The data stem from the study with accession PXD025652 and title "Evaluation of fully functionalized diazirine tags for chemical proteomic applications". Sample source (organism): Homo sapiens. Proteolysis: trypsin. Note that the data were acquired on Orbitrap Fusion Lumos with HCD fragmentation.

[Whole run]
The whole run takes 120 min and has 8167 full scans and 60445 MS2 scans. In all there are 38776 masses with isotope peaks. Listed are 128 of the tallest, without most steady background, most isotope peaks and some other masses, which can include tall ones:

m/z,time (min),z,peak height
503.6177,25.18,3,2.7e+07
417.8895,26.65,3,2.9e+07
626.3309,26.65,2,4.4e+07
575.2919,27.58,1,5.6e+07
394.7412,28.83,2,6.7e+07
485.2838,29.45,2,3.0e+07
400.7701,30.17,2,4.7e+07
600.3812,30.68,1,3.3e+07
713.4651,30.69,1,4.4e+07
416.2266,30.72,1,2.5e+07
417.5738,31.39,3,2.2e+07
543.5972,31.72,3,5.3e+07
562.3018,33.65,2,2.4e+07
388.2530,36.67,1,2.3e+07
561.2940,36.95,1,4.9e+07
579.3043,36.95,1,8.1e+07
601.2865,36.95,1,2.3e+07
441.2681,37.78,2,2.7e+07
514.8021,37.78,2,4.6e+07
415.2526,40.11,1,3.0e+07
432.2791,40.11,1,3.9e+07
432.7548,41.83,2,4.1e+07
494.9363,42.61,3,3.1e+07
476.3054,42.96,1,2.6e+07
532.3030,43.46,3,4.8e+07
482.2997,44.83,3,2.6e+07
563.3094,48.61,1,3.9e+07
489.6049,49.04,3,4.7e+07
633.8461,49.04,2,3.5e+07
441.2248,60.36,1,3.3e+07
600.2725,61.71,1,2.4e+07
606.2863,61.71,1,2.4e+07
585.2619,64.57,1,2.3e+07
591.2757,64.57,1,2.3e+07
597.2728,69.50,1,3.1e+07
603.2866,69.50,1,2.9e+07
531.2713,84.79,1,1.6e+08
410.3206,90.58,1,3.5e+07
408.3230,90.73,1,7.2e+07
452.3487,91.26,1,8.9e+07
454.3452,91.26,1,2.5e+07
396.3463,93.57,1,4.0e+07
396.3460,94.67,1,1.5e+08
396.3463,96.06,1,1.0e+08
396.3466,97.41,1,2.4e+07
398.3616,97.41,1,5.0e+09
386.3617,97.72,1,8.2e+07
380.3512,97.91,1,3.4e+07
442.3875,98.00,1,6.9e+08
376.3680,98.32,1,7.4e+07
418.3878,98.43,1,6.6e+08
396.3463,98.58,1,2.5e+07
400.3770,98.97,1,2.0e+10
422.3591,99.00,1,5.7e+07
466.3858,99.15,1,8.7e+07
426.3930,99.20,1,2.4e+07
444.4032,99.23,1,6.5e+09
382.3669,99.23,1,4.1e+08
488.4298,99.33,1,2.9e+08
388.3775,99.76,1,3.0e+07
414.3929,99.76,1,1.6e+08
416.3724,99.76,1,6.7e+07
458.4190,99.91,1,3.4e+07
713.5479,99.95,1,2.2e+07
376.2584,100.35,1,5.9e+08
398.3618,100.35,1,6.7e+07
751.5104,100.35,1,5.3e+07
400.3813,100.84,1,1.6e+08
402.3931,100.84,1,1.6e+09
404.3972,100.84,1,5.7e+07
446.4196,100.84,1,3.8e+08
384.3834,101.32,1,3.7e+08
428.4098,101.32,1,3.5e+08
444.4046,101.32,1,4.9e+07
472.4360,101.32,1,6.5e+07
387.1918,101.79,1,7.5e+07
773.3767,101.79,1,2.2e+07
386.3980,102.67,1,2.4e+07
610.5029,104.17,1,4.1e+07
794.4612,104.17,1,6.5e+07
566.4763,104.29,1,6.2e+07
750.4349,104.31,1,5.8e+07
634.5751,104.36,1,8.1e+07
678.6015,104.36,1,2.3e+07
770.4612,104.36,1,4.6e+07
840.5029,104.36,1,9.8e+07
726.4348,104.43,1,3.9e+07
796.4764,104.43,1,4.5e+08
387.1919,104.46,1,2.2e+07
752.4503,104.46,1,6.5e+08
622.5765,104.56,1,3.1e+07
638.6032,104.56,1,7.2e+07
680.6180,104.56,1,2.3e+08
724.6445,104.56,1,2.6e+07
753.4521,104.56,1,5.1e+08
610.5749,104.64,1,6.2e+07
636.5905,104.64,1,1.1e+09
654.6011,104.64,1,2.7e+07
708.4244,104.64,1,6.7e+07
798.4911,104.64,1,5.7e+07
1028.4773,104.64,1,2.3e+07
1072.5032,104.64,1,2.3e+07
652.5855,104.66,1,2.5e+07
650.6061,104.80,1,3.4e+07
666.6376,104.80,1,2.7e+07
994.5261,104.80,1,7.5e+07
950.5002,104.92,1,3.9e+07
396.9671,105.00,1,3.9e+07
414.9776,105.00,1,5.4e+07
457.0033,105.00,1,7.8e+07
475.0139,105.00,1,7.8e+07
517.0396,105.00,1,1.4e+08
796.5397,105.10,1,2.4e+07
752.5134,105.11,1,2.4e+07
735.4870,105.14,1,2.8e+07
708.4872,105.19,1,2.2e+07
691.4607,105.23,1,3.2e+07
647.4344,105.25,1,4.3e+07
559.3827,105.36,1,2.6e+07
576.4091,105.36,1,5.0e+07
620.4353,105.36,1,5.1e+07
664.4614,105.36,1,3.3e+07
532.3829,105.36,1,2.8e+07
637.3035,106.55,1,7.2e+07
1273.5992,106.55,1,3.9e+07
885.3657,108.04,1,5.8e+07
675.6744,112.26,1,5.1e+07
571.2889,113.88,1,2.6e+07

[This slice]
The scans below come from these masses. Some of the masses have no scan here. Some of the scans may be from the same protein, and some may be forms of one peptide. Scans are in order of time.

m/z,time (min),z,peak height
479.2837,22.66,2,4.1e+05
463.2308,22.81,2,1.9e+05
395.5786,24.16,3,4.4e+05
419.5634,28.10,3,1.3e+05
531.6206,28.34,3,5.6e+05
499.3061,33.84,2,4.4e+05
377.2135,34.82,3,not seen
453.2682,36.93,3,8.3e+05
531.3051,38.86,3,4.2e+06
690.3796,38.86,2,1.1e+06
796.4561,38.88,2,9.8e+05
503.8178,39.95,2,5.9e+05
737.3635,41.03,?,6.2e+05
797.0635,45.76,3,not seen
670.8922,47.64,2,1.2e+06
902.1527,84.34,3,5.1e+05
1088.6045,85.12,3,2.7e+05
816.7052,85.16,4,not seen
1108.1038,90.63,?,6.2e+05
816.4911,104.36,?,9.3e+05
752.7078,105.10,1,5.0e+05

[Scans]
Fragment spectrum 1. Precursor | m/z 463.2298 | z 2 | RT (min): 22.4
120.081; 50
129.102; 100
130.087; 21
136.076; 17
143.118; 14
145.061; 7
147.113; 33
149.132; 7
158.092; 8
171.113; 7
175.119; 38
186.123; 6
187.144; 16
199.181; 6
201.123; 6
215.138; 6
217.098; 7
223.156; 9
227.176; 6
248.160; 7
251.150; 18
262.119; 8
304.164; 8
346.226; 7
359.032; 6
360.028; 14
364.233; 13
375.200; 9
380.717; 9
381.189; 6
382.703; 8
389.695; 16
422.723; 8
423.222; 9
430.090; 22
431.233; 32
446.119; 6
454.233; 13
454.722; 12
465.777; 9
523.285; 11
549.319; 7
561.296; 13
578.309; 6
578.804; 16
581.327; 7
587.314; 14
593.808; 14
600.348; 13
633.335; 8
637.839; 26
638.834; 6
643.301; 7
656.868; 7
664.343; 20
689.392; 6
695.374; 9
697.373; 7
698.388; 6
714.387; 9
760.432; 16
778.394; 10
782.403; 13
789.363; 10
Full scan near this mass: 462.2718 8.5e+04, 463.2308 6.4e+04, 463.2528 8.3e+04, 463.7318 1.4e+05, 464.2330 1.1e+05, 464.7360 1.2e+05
Interpretation: FNDM(+15.99)KVR
Reliability: almost certain
Ions assigned: 120.081: immonium F, 158.092: y1-NH3, 175.119: y1, 262.119: b2, 381.189: y6-NH3^2, 389.695: y6^2, 431.233: p-CH4SO^2, 454.233: p-H2O^2, 454.722: p-NH3^2, 549.319: y4, 600.348: y5-CH4SO, 664.343: y5, 714.387: y6-CH4SO, 778.394: y6

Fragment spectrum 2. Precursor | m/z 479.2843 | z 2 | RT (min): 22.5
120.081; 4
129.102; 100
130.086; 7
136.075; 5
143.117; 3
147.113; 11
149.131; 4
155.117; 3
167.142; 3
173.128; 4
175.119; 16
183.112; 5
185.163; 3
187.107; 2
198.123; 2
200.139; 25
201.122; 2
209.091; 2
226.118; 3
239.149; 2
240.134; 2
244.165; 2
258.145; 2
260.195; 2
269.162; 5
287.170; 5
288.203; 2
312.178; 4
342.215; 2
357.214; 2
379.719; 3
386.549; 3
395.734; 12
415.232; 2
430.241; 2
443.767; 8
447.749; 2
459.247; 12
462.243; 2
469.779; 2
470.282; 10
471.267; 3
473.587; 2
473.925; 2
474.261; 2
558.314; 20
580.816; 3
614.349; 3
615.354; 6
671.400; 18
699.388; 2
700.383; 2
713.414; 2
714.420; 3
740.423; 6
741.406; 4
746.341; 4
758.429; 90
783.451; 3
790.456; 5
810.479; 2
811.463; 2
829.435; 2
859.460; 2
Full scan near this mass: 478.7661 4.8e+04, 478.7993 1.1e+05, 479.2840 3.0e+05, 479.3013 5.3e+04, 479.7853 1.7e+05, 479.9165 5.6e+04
Interpretation: AKSIVFHR
Reliability: almost certain
Ions assigned: 120.081: immonium F, 173.128: int(SI-CO), 175.119: y1, 183.112: b2-NH3, 200.139: b2, 201.122: int(SI), 269.162: b3-H2O, 287.170: b3, 312.178: y2, 379.719: y6^2, 443.767: y7^2, 459.247: y3, 470.282: p-H2O^2, 558.314: y4, 671.400: y5, 740.423: y6-H2O, 741.406: y6-NH3, 758.429: y6, 783.451: b7

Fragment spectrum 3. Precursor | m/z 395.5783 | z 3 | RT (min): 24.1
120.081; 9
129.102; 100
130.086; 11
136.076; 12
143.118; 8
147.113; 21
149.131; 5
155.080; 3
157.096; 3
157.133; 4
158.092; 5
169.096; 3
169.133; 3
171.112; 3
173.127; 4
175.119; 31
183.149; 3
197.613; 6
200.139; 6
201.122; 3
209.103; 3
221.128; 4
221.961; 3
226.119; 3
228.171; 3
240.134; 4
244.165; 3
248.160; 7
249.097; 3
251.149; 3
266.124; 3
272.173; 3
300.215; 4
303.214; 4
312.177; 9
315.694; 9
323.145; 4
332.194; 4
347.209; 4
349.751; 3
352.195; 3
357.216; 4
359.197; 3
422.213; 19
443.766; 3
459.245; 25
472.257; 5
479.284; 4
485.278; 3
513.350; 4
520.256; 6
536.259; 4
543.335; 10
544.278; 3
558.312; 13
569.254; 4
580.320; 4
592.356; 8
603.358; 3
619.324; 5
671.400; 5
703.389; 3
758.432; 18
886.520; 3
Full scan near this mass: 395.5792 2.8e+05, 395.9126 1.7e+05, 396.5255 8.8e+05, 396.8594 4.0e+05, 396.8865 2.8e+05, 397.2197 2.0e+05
Against scan 2, this peptide measures about 227.16 Da heavier. Shared peaks include that scan's y1, y2, y3, y4, y5, y6 and y7^2.
Interpretation: VKAKSIVFHR
Reliability: almost certain
Ions assigned: 120.081: immonium F, 158.092: y1-NH3, 175.119: y1, 228.171: b2, 312.177: y2, 443.766: y7^2, 459.245: y3, 479.284: y8^2, 543.335: y9^2, 558.312: y4, 671.400: y5, 758.432: y6, 886.520: y7

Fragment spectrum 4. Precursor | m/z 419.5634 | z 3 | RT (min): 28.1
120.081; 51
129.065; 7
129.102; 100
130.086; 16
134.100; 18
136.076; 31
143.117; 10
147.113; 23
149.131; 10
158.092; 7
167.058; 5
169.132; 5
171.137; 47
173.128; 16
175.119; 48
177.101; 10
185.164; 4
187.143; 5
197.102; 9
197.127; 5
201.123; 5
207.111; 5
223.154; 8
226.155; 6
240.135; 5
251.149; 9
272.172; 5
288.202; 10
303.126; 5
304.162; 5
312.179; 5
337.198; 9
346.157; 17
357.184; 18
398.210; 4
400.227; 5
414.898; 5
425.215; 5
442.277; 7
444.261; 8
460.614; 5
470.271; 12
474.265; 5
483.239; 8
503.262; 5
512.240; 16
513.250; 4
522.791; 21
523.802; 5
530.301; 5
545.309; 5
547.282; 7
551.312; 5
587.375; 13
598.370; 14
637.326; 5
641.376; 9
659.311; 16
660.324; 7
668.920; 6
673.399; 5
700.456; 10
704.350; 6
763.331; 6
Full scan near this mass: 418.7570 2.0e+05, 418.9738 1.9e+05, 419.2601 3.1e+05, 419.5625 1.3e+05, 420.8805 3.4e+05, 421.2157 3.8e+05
Interpretation: RAEIKFSSYR
Reliability: highly likely
Ions assigned: 120.081: immonium F, 136.076: immonium Y, 158.092: y1-NH3, 175.119: y1, 357.184: b3, 425.215: y3, 442.277: a4, 470.271: b4, 512.240: y4, 598.370: b5, 659.311: y5

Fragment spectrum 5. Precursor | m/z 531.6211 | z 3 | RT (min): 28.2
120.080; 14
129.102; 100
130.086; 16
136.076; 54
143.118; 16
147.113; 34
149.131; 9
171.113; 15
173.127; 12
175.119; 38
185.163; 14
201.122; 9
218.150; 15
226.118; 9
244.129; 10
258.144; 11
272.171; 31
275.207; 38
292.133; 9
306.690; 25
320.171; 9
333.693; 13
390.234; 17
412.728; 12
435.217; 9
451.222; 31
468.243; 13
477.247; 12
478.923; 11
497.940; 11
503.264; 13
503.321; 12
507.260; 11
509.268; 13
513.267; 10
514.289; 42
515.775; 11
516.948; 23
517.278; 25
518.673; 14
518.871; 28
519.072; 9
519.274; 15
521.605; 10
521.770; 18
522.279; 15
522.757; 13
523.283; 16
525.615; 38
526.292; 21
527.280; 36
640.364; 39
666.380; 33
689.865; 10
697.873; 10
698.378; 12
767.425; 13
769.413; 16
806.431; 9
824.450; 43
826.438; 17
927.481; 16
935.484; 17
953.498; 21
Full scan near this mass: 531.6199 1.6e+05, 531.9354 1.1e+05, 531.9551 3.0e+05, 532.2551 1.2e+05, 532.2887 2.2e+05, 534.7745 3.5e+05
Interpretation: TPKEAIEGTYIDKK
Reliability: almost certain
Ions assigned: 129.102: y1-H2O, 130.086: y1-NH3, 136.076: immonium Y, 147.113: y1, 171.113: a2, 244.129: int(DK), 258.144: int(KE), 275.207: y2, 333.693: y5^2, 390.234: y3, 412.728: y7^2, 468.243: y8-H2O^2, 477.247: y8^2, 497.940: y13^3, 503.321: y4, 509.268: b5-H2O, 525.615: p-H2O^3, 527.280: b5, 640.364: b6, 666.380: y5, 697.873: y12^2, 698.378: y12^2 13C, 767.425: y6, 769.413: b7, 806.431: y7-H2O, 824.450: y7, 826.438: b8, 927.481: b9, 935.484: y8-H2O, 953.498: y8

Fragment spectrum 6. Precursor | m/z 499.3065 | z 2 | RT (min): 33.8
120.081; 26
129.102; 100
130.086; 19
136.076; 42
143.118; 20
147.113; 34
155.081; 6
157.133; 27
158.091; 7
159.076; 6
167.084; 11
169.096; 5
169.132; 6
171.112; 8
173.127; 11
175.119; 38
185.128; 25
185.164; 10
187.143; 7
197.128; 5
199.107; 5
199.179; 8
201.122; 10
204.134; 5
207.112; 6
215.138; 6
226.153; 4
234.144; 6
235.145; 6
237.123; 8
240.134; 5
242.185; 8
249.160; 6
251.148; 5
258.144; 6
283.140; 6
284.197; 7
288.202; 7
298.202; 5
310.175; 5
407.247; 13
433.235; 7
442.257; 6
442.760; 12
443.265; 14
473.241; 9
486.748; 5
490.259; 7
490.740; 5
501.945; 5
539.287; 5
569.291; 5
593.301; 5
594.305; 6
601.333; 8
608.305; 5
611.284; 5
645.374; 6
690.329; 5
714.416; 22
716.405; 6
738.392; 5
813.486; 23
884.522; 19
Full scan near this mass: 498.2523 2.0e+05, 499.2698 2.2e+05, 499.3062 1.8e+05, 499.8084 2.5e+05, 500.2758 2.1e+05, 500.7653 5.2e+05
Interpretation: LAVLKYYK
Reliability: almost certain
Ions assigned: 129.102: y1-H2O, 130.086: y1-NH3, 136.076: immonium Y, 147.113: y1, 157.133: a2, 185.128: b2, 284.197: b3, 310.175: y2, 407.247: y6^2, 442.760: y7^2, 443.265: y7^2 13C, 473.241: y3, 601.333: y4, 714.416: y5, 813.486: y6, 884.522: y7

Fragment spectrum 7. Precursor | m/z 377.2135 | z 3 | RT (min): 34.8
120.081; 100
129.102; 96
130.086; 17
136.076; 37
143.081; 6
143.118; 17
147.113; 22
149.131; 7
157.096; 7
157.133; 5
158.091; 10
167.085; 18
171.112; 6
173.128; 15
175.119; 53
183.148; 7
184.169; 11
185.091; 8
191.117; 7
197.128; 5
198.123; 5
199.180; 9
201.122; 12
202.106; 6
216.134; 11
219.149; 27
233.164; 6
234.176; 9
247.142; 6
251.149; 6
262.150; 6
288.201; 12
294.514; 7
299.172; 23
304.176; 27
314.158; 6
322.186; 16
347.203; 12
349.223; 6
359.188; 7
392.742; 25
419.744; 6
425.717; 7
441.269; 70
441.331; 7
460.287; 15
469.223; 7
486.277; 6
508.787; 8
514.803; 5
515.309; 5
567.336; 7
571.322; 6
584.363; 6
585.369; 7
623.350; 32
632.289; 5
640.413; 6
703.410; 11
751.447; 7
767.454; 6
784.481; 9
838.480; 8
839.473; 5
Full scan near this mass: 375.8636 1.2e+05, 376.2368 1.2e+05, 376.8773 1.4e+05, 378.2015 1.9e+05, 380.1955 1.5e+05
Interpretation: AAFSKYLTAR via the M+2 peak
Reliability: almost certain
Ions assigned: 120.081: immonium F, 136.076: immonium Y, 143.081: b2, 158.091: y1-NH3, 175.119: y1, 262.150: a3, 347.203: y3, 419.744: y7^2, 460.287: y4, 623.350: y5, 751.447: y6, 838.480: y7

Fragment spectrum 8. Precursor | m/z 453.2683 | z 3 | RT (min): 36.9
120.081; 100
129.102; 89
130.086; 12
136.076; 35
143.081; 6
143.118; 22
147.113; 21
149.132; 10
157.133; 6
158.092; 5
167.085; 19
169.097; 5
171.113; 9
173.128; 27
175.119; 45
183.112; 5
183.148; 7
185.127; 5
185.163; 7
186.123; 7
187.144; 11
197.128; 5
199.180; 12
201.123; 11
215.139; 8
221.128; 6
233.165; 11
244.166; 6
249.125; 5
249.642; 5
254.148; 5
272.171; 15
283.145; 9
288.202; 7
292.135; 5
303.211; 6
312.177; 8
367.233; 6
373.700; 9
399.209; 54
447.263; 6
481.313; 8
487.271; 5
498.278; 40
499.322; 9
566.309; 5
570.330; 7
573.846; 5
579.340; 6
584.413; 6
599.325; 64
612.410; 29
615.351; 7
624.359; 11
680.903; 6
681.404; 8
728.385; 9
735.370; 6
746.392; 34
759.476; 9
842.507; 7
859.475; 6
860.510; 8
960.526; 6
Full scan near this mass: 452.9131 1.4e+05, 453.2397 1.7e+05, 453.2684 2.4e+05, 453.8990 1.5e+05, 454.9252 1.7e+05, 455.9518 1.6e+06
Interpretation: KVGITLFTVSHR
Reliability: almost certain
Ions assigned: 120.081: immonium F, 143.118: int(GI-CO), 158.092: y1-NH3, 171.113: int(GI), 173.128: int(TV-CO), 175.119: y1, 183.112: int(TV-H2O), 187.144: int(IT-CO), 197.128: int(IT-H2O), 201.123: int(TV), 215.139: int(IT), 221.128: int(FT-CO), 249.125: int(FT), 249.642: y4^2, 312.177: y2, 373.700: y6^2, 399.209: y3, 447.263: p-H2O^3, 481.313: b5-H2O, 498.278: y4, 499.322: b5, 584.413: a6, 599.325: y5, 612.410: b6, 615.351: y11^2, 728.385: y6-H2O, 746.392: y6, 759.476: b7, 842.507: b8-H2O, 859.475: y7, 960.526: y8

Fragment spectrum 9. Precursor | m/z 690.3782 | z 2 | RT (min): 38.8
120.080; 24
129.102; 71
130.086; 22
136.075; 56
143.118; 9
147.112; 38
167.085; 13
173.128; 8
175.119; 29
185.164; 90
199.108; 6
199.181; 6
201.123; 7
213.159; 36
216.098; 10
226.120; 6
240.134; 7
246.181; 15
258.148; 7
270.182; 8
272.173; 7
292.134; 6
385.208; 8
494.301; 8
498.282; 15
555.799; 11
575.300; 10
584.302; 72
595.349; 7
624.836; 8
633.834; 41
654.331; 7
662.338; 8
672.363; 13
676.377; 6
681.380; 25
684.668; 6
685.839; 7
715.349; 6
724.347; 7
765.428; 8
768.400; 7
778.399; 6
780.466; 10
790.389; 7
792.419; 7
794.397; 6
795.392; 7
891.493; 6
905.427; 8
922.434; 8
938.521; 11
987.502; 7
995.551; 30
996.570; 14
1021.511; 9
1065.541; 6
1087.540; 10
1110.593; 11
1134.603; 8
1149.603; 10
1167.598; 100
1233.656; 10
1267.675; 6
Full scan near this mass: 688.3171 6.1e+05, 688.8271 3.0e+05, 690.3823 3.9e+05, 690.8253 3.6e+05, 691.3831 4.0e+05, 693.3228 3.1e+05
Interpretation: LVGDGGTGKTTFVK
Reliability: almost certain
Ions assigned: 120.080: immonium F, 129.102: y1-H2O, 130.086: y1-NH3, 147.112: y1, 185.164: a2, 213.159: b2, 216.098: int(GGT), 246.181: y2, 270.182: b3, 385.208: b4, 494.301: y4, 498.282: y10^2, 555.799: y11^2, 575.300: y12-H2O^2, 584.302: y12^2, 595.349: y5, 624.836: y13-H2O^2, 633.834: y13^2, 681.380: p-H2O^2, 768.400: b9-NH3, 780.466: y7, 938.521: y9, 987.502: b11, 995.551: y10, 1110.593: y11, 1149.603: y12-H2O, 1167.598: y12, 1233.656: b13

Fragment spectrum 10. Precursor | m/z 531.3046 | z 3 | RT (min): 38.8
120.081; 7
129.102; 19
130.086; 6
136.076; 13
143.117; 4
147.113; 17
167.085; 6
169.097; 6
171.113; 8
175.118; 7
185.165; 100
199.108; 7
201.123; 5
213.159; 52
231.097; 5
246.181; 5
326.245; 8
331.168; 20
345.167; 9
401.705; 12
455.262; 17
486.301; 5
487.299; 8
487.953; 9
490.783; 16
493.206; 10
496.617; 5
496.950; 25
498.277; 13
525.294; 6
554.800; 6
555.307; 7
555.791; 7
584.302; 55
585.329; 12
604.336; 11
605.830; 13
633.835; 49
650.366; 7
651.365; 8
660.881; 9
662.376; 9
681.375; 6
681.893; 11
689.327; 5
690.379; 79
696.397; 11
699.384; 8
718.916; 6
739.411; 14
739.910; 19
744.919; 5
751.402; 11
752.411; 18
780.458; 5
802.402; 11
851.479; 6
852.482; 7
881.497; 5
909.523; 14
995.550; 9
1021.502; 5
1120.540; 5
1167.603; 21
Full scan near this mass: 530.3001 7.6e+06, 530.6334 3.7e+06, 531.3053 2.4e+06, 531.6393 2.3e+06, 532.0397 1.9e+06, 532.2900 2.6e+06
Relative to scan 9, the neutral mass is about 212.15 Da heavier. The two peak together, so the shorter may have broken off the longer in the ion source. Shared peaks include scan 9's y2, y7, y10, y10^2, y11^2, y12, y12^2 and y13^2.
Interpretation: LVLVGDGGTGKTTFVK
Reliability: almost certain
Ions assigned: 120.081: immonium F, 129.102: y1-H2O, 130.086: y1-NH3, 147.113: y1, 185.165: a2, 213.159: b2, 246.181: y2, 326.245: b3, 498.277: y10^2, 555.791: y11^2, 584.302: y12^2, 633.835: y13^2, 681.375: y14-H2O^2, 690.379: y14^2, 739.910: y15^2, 780.458: y7, 881.497: y8, 995.550: y10, 1167.603: y12

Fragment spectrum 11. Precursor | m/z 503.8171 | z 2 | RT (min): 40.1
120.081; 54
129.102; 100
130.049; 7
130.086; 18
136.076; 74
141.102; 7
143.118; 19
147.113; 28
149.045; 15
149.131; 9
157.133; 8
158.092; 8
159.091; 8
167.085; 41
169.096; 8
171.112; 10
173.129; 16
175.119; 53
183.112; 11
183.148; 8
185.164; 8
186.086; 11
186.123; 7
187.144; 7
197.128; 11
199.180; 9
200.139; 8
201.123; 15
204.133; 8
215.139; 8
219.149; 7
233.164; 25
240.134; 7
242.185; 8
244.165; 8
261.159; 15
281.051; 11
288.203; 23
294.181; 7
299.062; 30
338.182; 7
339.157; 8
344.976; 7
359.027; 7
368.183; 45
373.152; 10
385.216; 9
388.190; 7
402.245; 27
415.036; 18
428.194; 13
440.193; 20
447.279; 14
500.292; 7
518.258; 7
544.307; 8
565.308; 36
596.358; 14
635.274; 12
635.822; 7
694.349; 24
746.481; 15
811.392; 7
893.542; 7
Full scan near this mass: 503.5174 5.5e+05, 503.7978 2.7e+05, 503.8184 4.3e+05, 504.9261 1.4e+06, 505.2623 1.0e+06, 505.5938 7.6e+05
Interpretation: IFVKTLTGK
Reliability: about even
Ions assigned: 120.081: immonium F, 129.102: y1-H2O, 130.086: y1-NH3, 147.113: y1, 186.123: y2-H2O, 201.123: y4-NH3^2, 204.133: y2, 233.164: a2, 261.159: b2, 447.279: y8^2, 746.481: y7, 893.542: y8

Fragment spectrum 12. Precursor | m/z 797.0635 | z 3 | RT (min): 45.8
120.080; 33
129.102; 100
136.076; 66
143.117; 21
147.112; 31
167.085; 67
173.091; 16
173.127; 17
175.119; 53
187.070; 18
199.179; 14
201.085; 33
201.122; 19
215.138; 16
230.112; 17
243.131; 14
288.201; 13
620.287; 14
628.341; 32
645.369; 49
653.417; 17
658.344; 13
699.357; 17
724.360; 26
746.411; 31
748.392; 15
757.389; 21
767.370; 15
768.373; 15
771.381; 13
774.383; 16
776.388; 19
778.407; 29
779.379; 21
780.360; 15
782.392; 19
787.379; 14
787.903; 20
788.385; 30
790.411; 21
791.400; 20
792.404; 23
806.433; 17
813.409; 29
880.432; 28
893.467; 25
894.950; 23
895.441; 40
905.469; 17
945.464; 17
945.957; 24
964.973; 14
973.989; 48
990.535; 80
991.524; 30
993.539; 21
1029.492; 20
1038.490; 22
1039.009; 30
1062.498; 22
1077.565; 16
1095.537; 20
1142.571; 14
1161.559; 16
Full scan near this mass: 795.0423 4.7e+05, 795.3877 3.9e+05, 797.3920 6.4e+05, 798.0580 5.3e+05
Interpretation: EAIEGTYIDKKC(+47.98)PFTGNVSIR
Reliability: highly likely
Ions assigned: 120.080: immonium F, 136.076: immonium Y, 173.091: a2, 175.119: y1, 201.085: b2, 288.201: y2, 628.341: y6-NH3, 645.369: y6, 699.357: y12^2, 746.411: y7, 791.400: p-NH3^3, 813.409: y14^2, 893.467: y8, 894.950: y15^2, 945.464: y16^2, 945.957: y16^2 13C, 964.973: y17-H2O^2, 973.989: y17^2, 990.535: y9, 1029.492: y18-H2O^2, 1038.490: y18^2

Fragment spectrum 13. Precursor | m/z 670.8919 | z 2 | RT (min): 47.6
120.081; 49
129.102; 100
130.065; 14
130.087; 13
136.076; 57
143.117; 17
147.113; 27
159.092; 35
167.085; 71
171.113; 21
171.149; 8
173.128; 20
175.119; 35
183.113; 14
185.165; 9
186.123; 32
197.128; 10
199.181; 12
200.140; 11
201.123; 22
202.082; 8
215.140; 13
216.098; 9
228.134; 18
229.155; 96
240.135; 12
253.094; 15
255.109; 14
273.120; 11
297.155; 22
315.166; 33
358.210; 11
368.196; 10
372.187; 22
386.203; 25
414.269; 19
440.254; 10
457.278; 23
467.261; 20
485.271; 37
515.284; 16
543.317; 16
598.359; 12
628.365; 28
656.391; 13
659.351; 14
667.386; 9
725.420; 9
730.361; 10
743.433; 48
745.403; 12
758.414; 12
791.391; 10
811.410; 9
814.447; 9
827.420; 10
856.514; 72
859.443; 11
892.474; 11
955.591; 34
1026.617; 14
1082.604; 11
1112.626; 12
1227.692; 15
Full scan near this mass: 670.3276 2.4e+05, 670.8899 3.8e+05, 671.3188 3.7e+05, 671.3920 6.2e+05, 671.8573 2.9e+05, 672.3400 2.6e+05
Interpretation: LGGSAVISLEGKPL
Reliability: almost certain
Ions assigned: 143.117: a2, 171.113: b2, 173.128: int(IS-CO), 183.113: int(IS-H2O), 186.123: int(GK), 200.140: a3, 201.123: int(IS), 202.082: int(GGS), 216.098: int(GSA), 228.134: b3, 229.155: y2, 273.120: int(GGSA), 297.155: b4-H2O, 315.166: b4, 358.210: a5, 368.196: b5-H2O, 386.203: b5, 414.269: y4, 457.278: a6, 467.261: b6-H2O, 485.271: b6, 543.317: y5, 598.359: b7, 656.391: y6, 725.420: y7-H2O, 743.433: y7, 856.514: y8, 1026.617: y10, 1112.626: b12, 1227.692: y13

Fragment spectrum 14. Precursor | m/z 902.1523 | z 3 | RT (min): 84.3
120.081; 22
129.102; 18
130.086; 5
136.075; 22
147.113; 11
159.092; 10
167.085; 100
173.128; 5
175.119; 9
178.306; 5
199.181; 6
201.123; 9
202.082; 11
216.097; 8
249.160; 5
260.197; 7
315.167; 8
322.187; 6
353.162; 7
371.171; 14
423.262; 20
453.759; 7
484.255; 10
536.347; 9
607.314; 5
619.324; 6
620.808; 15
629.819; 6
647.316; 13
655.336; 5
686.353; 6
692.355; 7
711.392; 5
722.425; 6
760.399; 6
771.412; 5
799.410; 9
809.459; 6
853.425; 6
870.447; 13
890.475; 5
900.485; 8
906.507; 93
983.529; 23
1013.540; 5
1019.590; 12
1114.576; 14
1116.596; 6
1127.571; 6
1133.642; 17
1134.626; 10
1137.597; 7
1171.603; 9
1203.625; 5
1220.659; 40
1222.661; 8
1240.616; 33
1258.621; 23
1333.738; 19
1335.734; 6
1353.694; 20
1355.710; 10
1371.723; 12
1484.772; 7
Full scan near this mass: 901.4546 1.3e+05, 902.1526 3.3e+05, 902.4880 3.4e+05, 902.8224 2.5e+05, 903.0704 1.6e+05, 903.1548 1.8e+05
Interpretation: TNGYLIHALMGSIISNLPSWIYLK
Reliability: almost certain
Ions assigned: 129.102: y1-H2O, 130.086: y1-NH3, 136.075: immonium Y, 147.113: y1, 159.092: immonium W, 173.128: int(SI-CO), 201.123: int(SI), 202.082: int(SN), 216.097: b2, 260.197: y2, 315.167: int(ISN), 322.187: int(IHA), 353.162: int(PSW-H2O), 371.171: int(PSW), 423.262: y3, 453.759: y7^2, 484.255: int(LPSW), 536.347: y4, 620.808: b12-H2O^2, 629.819: b12^2, 647.316: int(PSWIY), 686.353: b13^2, 722.425: y5, 760.399: int(PSWIYL), 771.412: a7, 799.410: b7, 809.459: y6, 853.425: b8-NH3, 870.447: b8, 906.507: y7, 983.529: b9, 1013.540: y18-NH3^2, 1019.590: y8, 1114.576: b10, 1116.596: y9-NH3, 1133.642: y9, 1171.603: b11, 1203.625: y10-NH3, 1220.659: y10, 1240.616: b12-H2O, 1258.621: b12, 1333.738: y11, 1353.694: b13-H2O, 1371.723: b13, 1484.772: b14

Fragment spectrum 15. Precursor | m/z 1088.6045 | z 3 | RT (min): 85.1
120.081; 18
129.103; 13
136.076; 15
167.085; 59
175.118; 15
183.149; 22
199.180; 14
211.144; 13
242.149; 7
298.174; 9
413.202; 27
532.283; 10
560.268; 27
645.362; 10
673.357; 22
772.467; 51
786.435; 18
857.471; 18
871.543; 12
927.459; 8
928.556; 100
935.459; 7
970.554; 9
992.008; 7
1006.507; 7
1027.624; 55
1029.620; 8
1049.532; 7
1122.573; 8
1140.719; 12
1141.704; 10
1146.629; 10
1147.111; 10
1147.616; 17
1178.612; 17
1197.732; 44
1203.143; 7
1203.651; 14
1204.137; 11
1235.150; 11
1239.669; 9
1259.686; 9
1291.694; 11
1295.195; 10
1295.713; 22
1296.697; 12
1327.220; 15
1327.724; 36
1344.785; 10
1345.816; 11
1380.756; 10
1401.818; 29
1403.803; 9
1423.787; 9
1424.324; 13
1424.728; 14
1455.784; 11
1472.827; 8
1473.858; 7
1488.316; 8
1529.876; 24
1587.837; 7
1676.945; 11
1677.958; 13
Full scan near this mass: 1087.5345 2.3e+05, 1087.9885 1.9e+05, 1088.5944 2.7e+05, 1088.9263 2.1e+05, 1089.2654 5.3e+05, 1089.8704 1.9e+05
Interpretation: PLSDFILALKDNPYFGAGFGLVGVGTALALAR
Reliability: highly likely
Ions assigned: 120.081: immonium F, 136.076: immonium Y, 175.118: y1, 183.149: a2, 211.144: b2, 298.174: b3, 413.202: b4, 560.268: b5, 645.362: a6, 673.357: b6, 772.467: y8, 786.435: b7, 857.471: b8, 871.543: y9, 928.556: y10, 970.554: b9, 1027.624: y11, 1140.719: y12, 1147.616: y23^2, 1197.732: y13, 1239.669: y25^2, 1327.724: b12, 1344.785: y14, 1401.818: y15, 1529.876: y17, 1587.837: b14, 1676.945: y18, 1677.958: y18 13C

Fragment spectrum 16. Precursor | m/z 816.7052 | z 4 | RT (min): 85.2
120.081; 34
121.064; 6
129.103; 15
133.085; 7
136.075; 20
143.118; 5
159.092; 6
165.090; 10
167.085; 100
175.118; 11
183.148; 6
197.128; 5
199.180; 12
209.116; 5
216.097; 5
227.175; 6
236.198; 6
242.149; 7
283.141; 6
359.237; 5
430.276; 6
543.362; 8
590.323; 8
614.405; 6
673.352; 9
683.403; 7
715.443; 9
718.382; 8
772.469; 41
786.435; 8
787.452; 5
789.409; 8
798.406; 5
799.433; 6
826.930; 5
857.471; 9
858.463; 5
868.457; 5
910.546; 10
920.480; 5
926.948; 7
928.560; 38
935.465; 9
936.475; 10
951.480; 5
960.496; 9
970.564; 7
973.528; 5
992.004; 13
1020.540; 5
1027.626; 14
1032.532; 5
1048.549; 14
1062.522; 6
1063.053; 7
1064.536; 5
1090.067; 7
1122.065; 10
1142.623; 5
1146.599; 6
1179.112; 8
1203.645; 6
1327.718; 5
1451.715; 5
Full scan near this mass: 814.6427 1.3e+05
The same neutral mass as scan 15, at another charge and at about the same time. Shared peaks include scan 15's b7, b8, b9, b12, y1, y8, y10 and y11.
Interpretation: PLSDFILALKDNPYFGAGFGLVGVGTALALAR
Reliability: highly likely
Ions assigned: 120.081: immonium F, 136.075: immonium Y, 175.118: y1, 183.148: a2, 359.237: y3, 430.276: y4, 543.362: y5, 614.405: y6, 673.352: b6, 715.443: y7, 772.469: y8, 786.435: b7, 857.471: b8, 910.546: y10-H2O, 928.560: y10, 951.480: b18-H2O^2, 960.496: b18^2, 970.564: b9, 1027.626: y11, 1327.718: b12

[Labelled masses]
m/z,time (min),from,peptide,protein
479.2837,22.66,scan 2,AKSIVFHR,RAN
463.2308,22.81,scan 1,FNDM(+15.99)KVR,CFL1 (or a close relative)
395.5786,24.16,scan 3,VKAKSIVFHR,RAN
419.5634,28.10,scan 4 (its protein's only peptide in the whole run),RAEIKFSSYR,PTGES2 (rests on one peptide)
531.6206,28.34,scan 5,TPKEAIEGTYIDKK,RPS11
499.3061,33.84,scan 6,LAVLKYYK,RPS27A
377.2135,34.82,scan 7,AAFSKYLTAR via the M+2 peak,ABCD3
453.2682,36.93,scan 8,KVGITLFTVSHR,ABCD3
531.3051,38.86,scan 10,LVLVGDGGTGKTTFVK,RAN
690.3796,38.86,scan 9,LVGDGGTGKTTFVK,RAN
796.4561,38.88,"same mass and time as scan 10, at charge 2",LVLVGDGGTGKTTFVK,RAN
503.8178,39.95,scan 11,IFVKTLTGK (only a guess),"RPS27A (or a close relative), if the peptide is right"
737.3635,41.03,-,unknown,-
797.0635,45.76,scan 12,EAIEGTYIDKKC(+47.98)PFTGNVSIR,RPS11
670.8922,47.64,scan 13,LGGSAVISLEGKPL,CFL1
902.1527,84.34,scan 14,TNGYLIHALMGSIISNLPSWIYLK,HSD17B12
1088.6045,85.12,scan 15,PLSDFILALKDNPYFGAGFGLVGVGTALALAR,BCS1L
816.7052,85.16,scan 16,PLSDFILALKDNPYFGAGFGLVGVGTALALAR,BCS1L
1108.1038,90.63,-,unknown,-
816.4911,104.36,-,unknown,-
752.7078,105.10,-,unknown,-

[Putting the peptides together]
- Scans 1 and 13: 2 peptides of Cofilin-1 (CFL1, P23528). These scans cover residues 15-21 and 153-166 of its 166 residues. 1 of the peptides could also come from a close relative.
- Scans 2, 3, 9 and 10: 4 peptides of GTP-binding nuclear protein Ran (RAN, P62826). These scans cover residues 13-28 and 131-140 of its 216 residues.
- Scans 5 and 12: 2 peptides of Small ribosomal subunit protein uS17 (RPS11, P62280). These scans cover residues 46-69 of its 158 residues.
- Scans 7 and 8: 2 peptides of ATP-binding cassette sub-family D member 3 (ABCD3, P28288). These scans cover residues 2-11 and 615-626 of its 659 residues.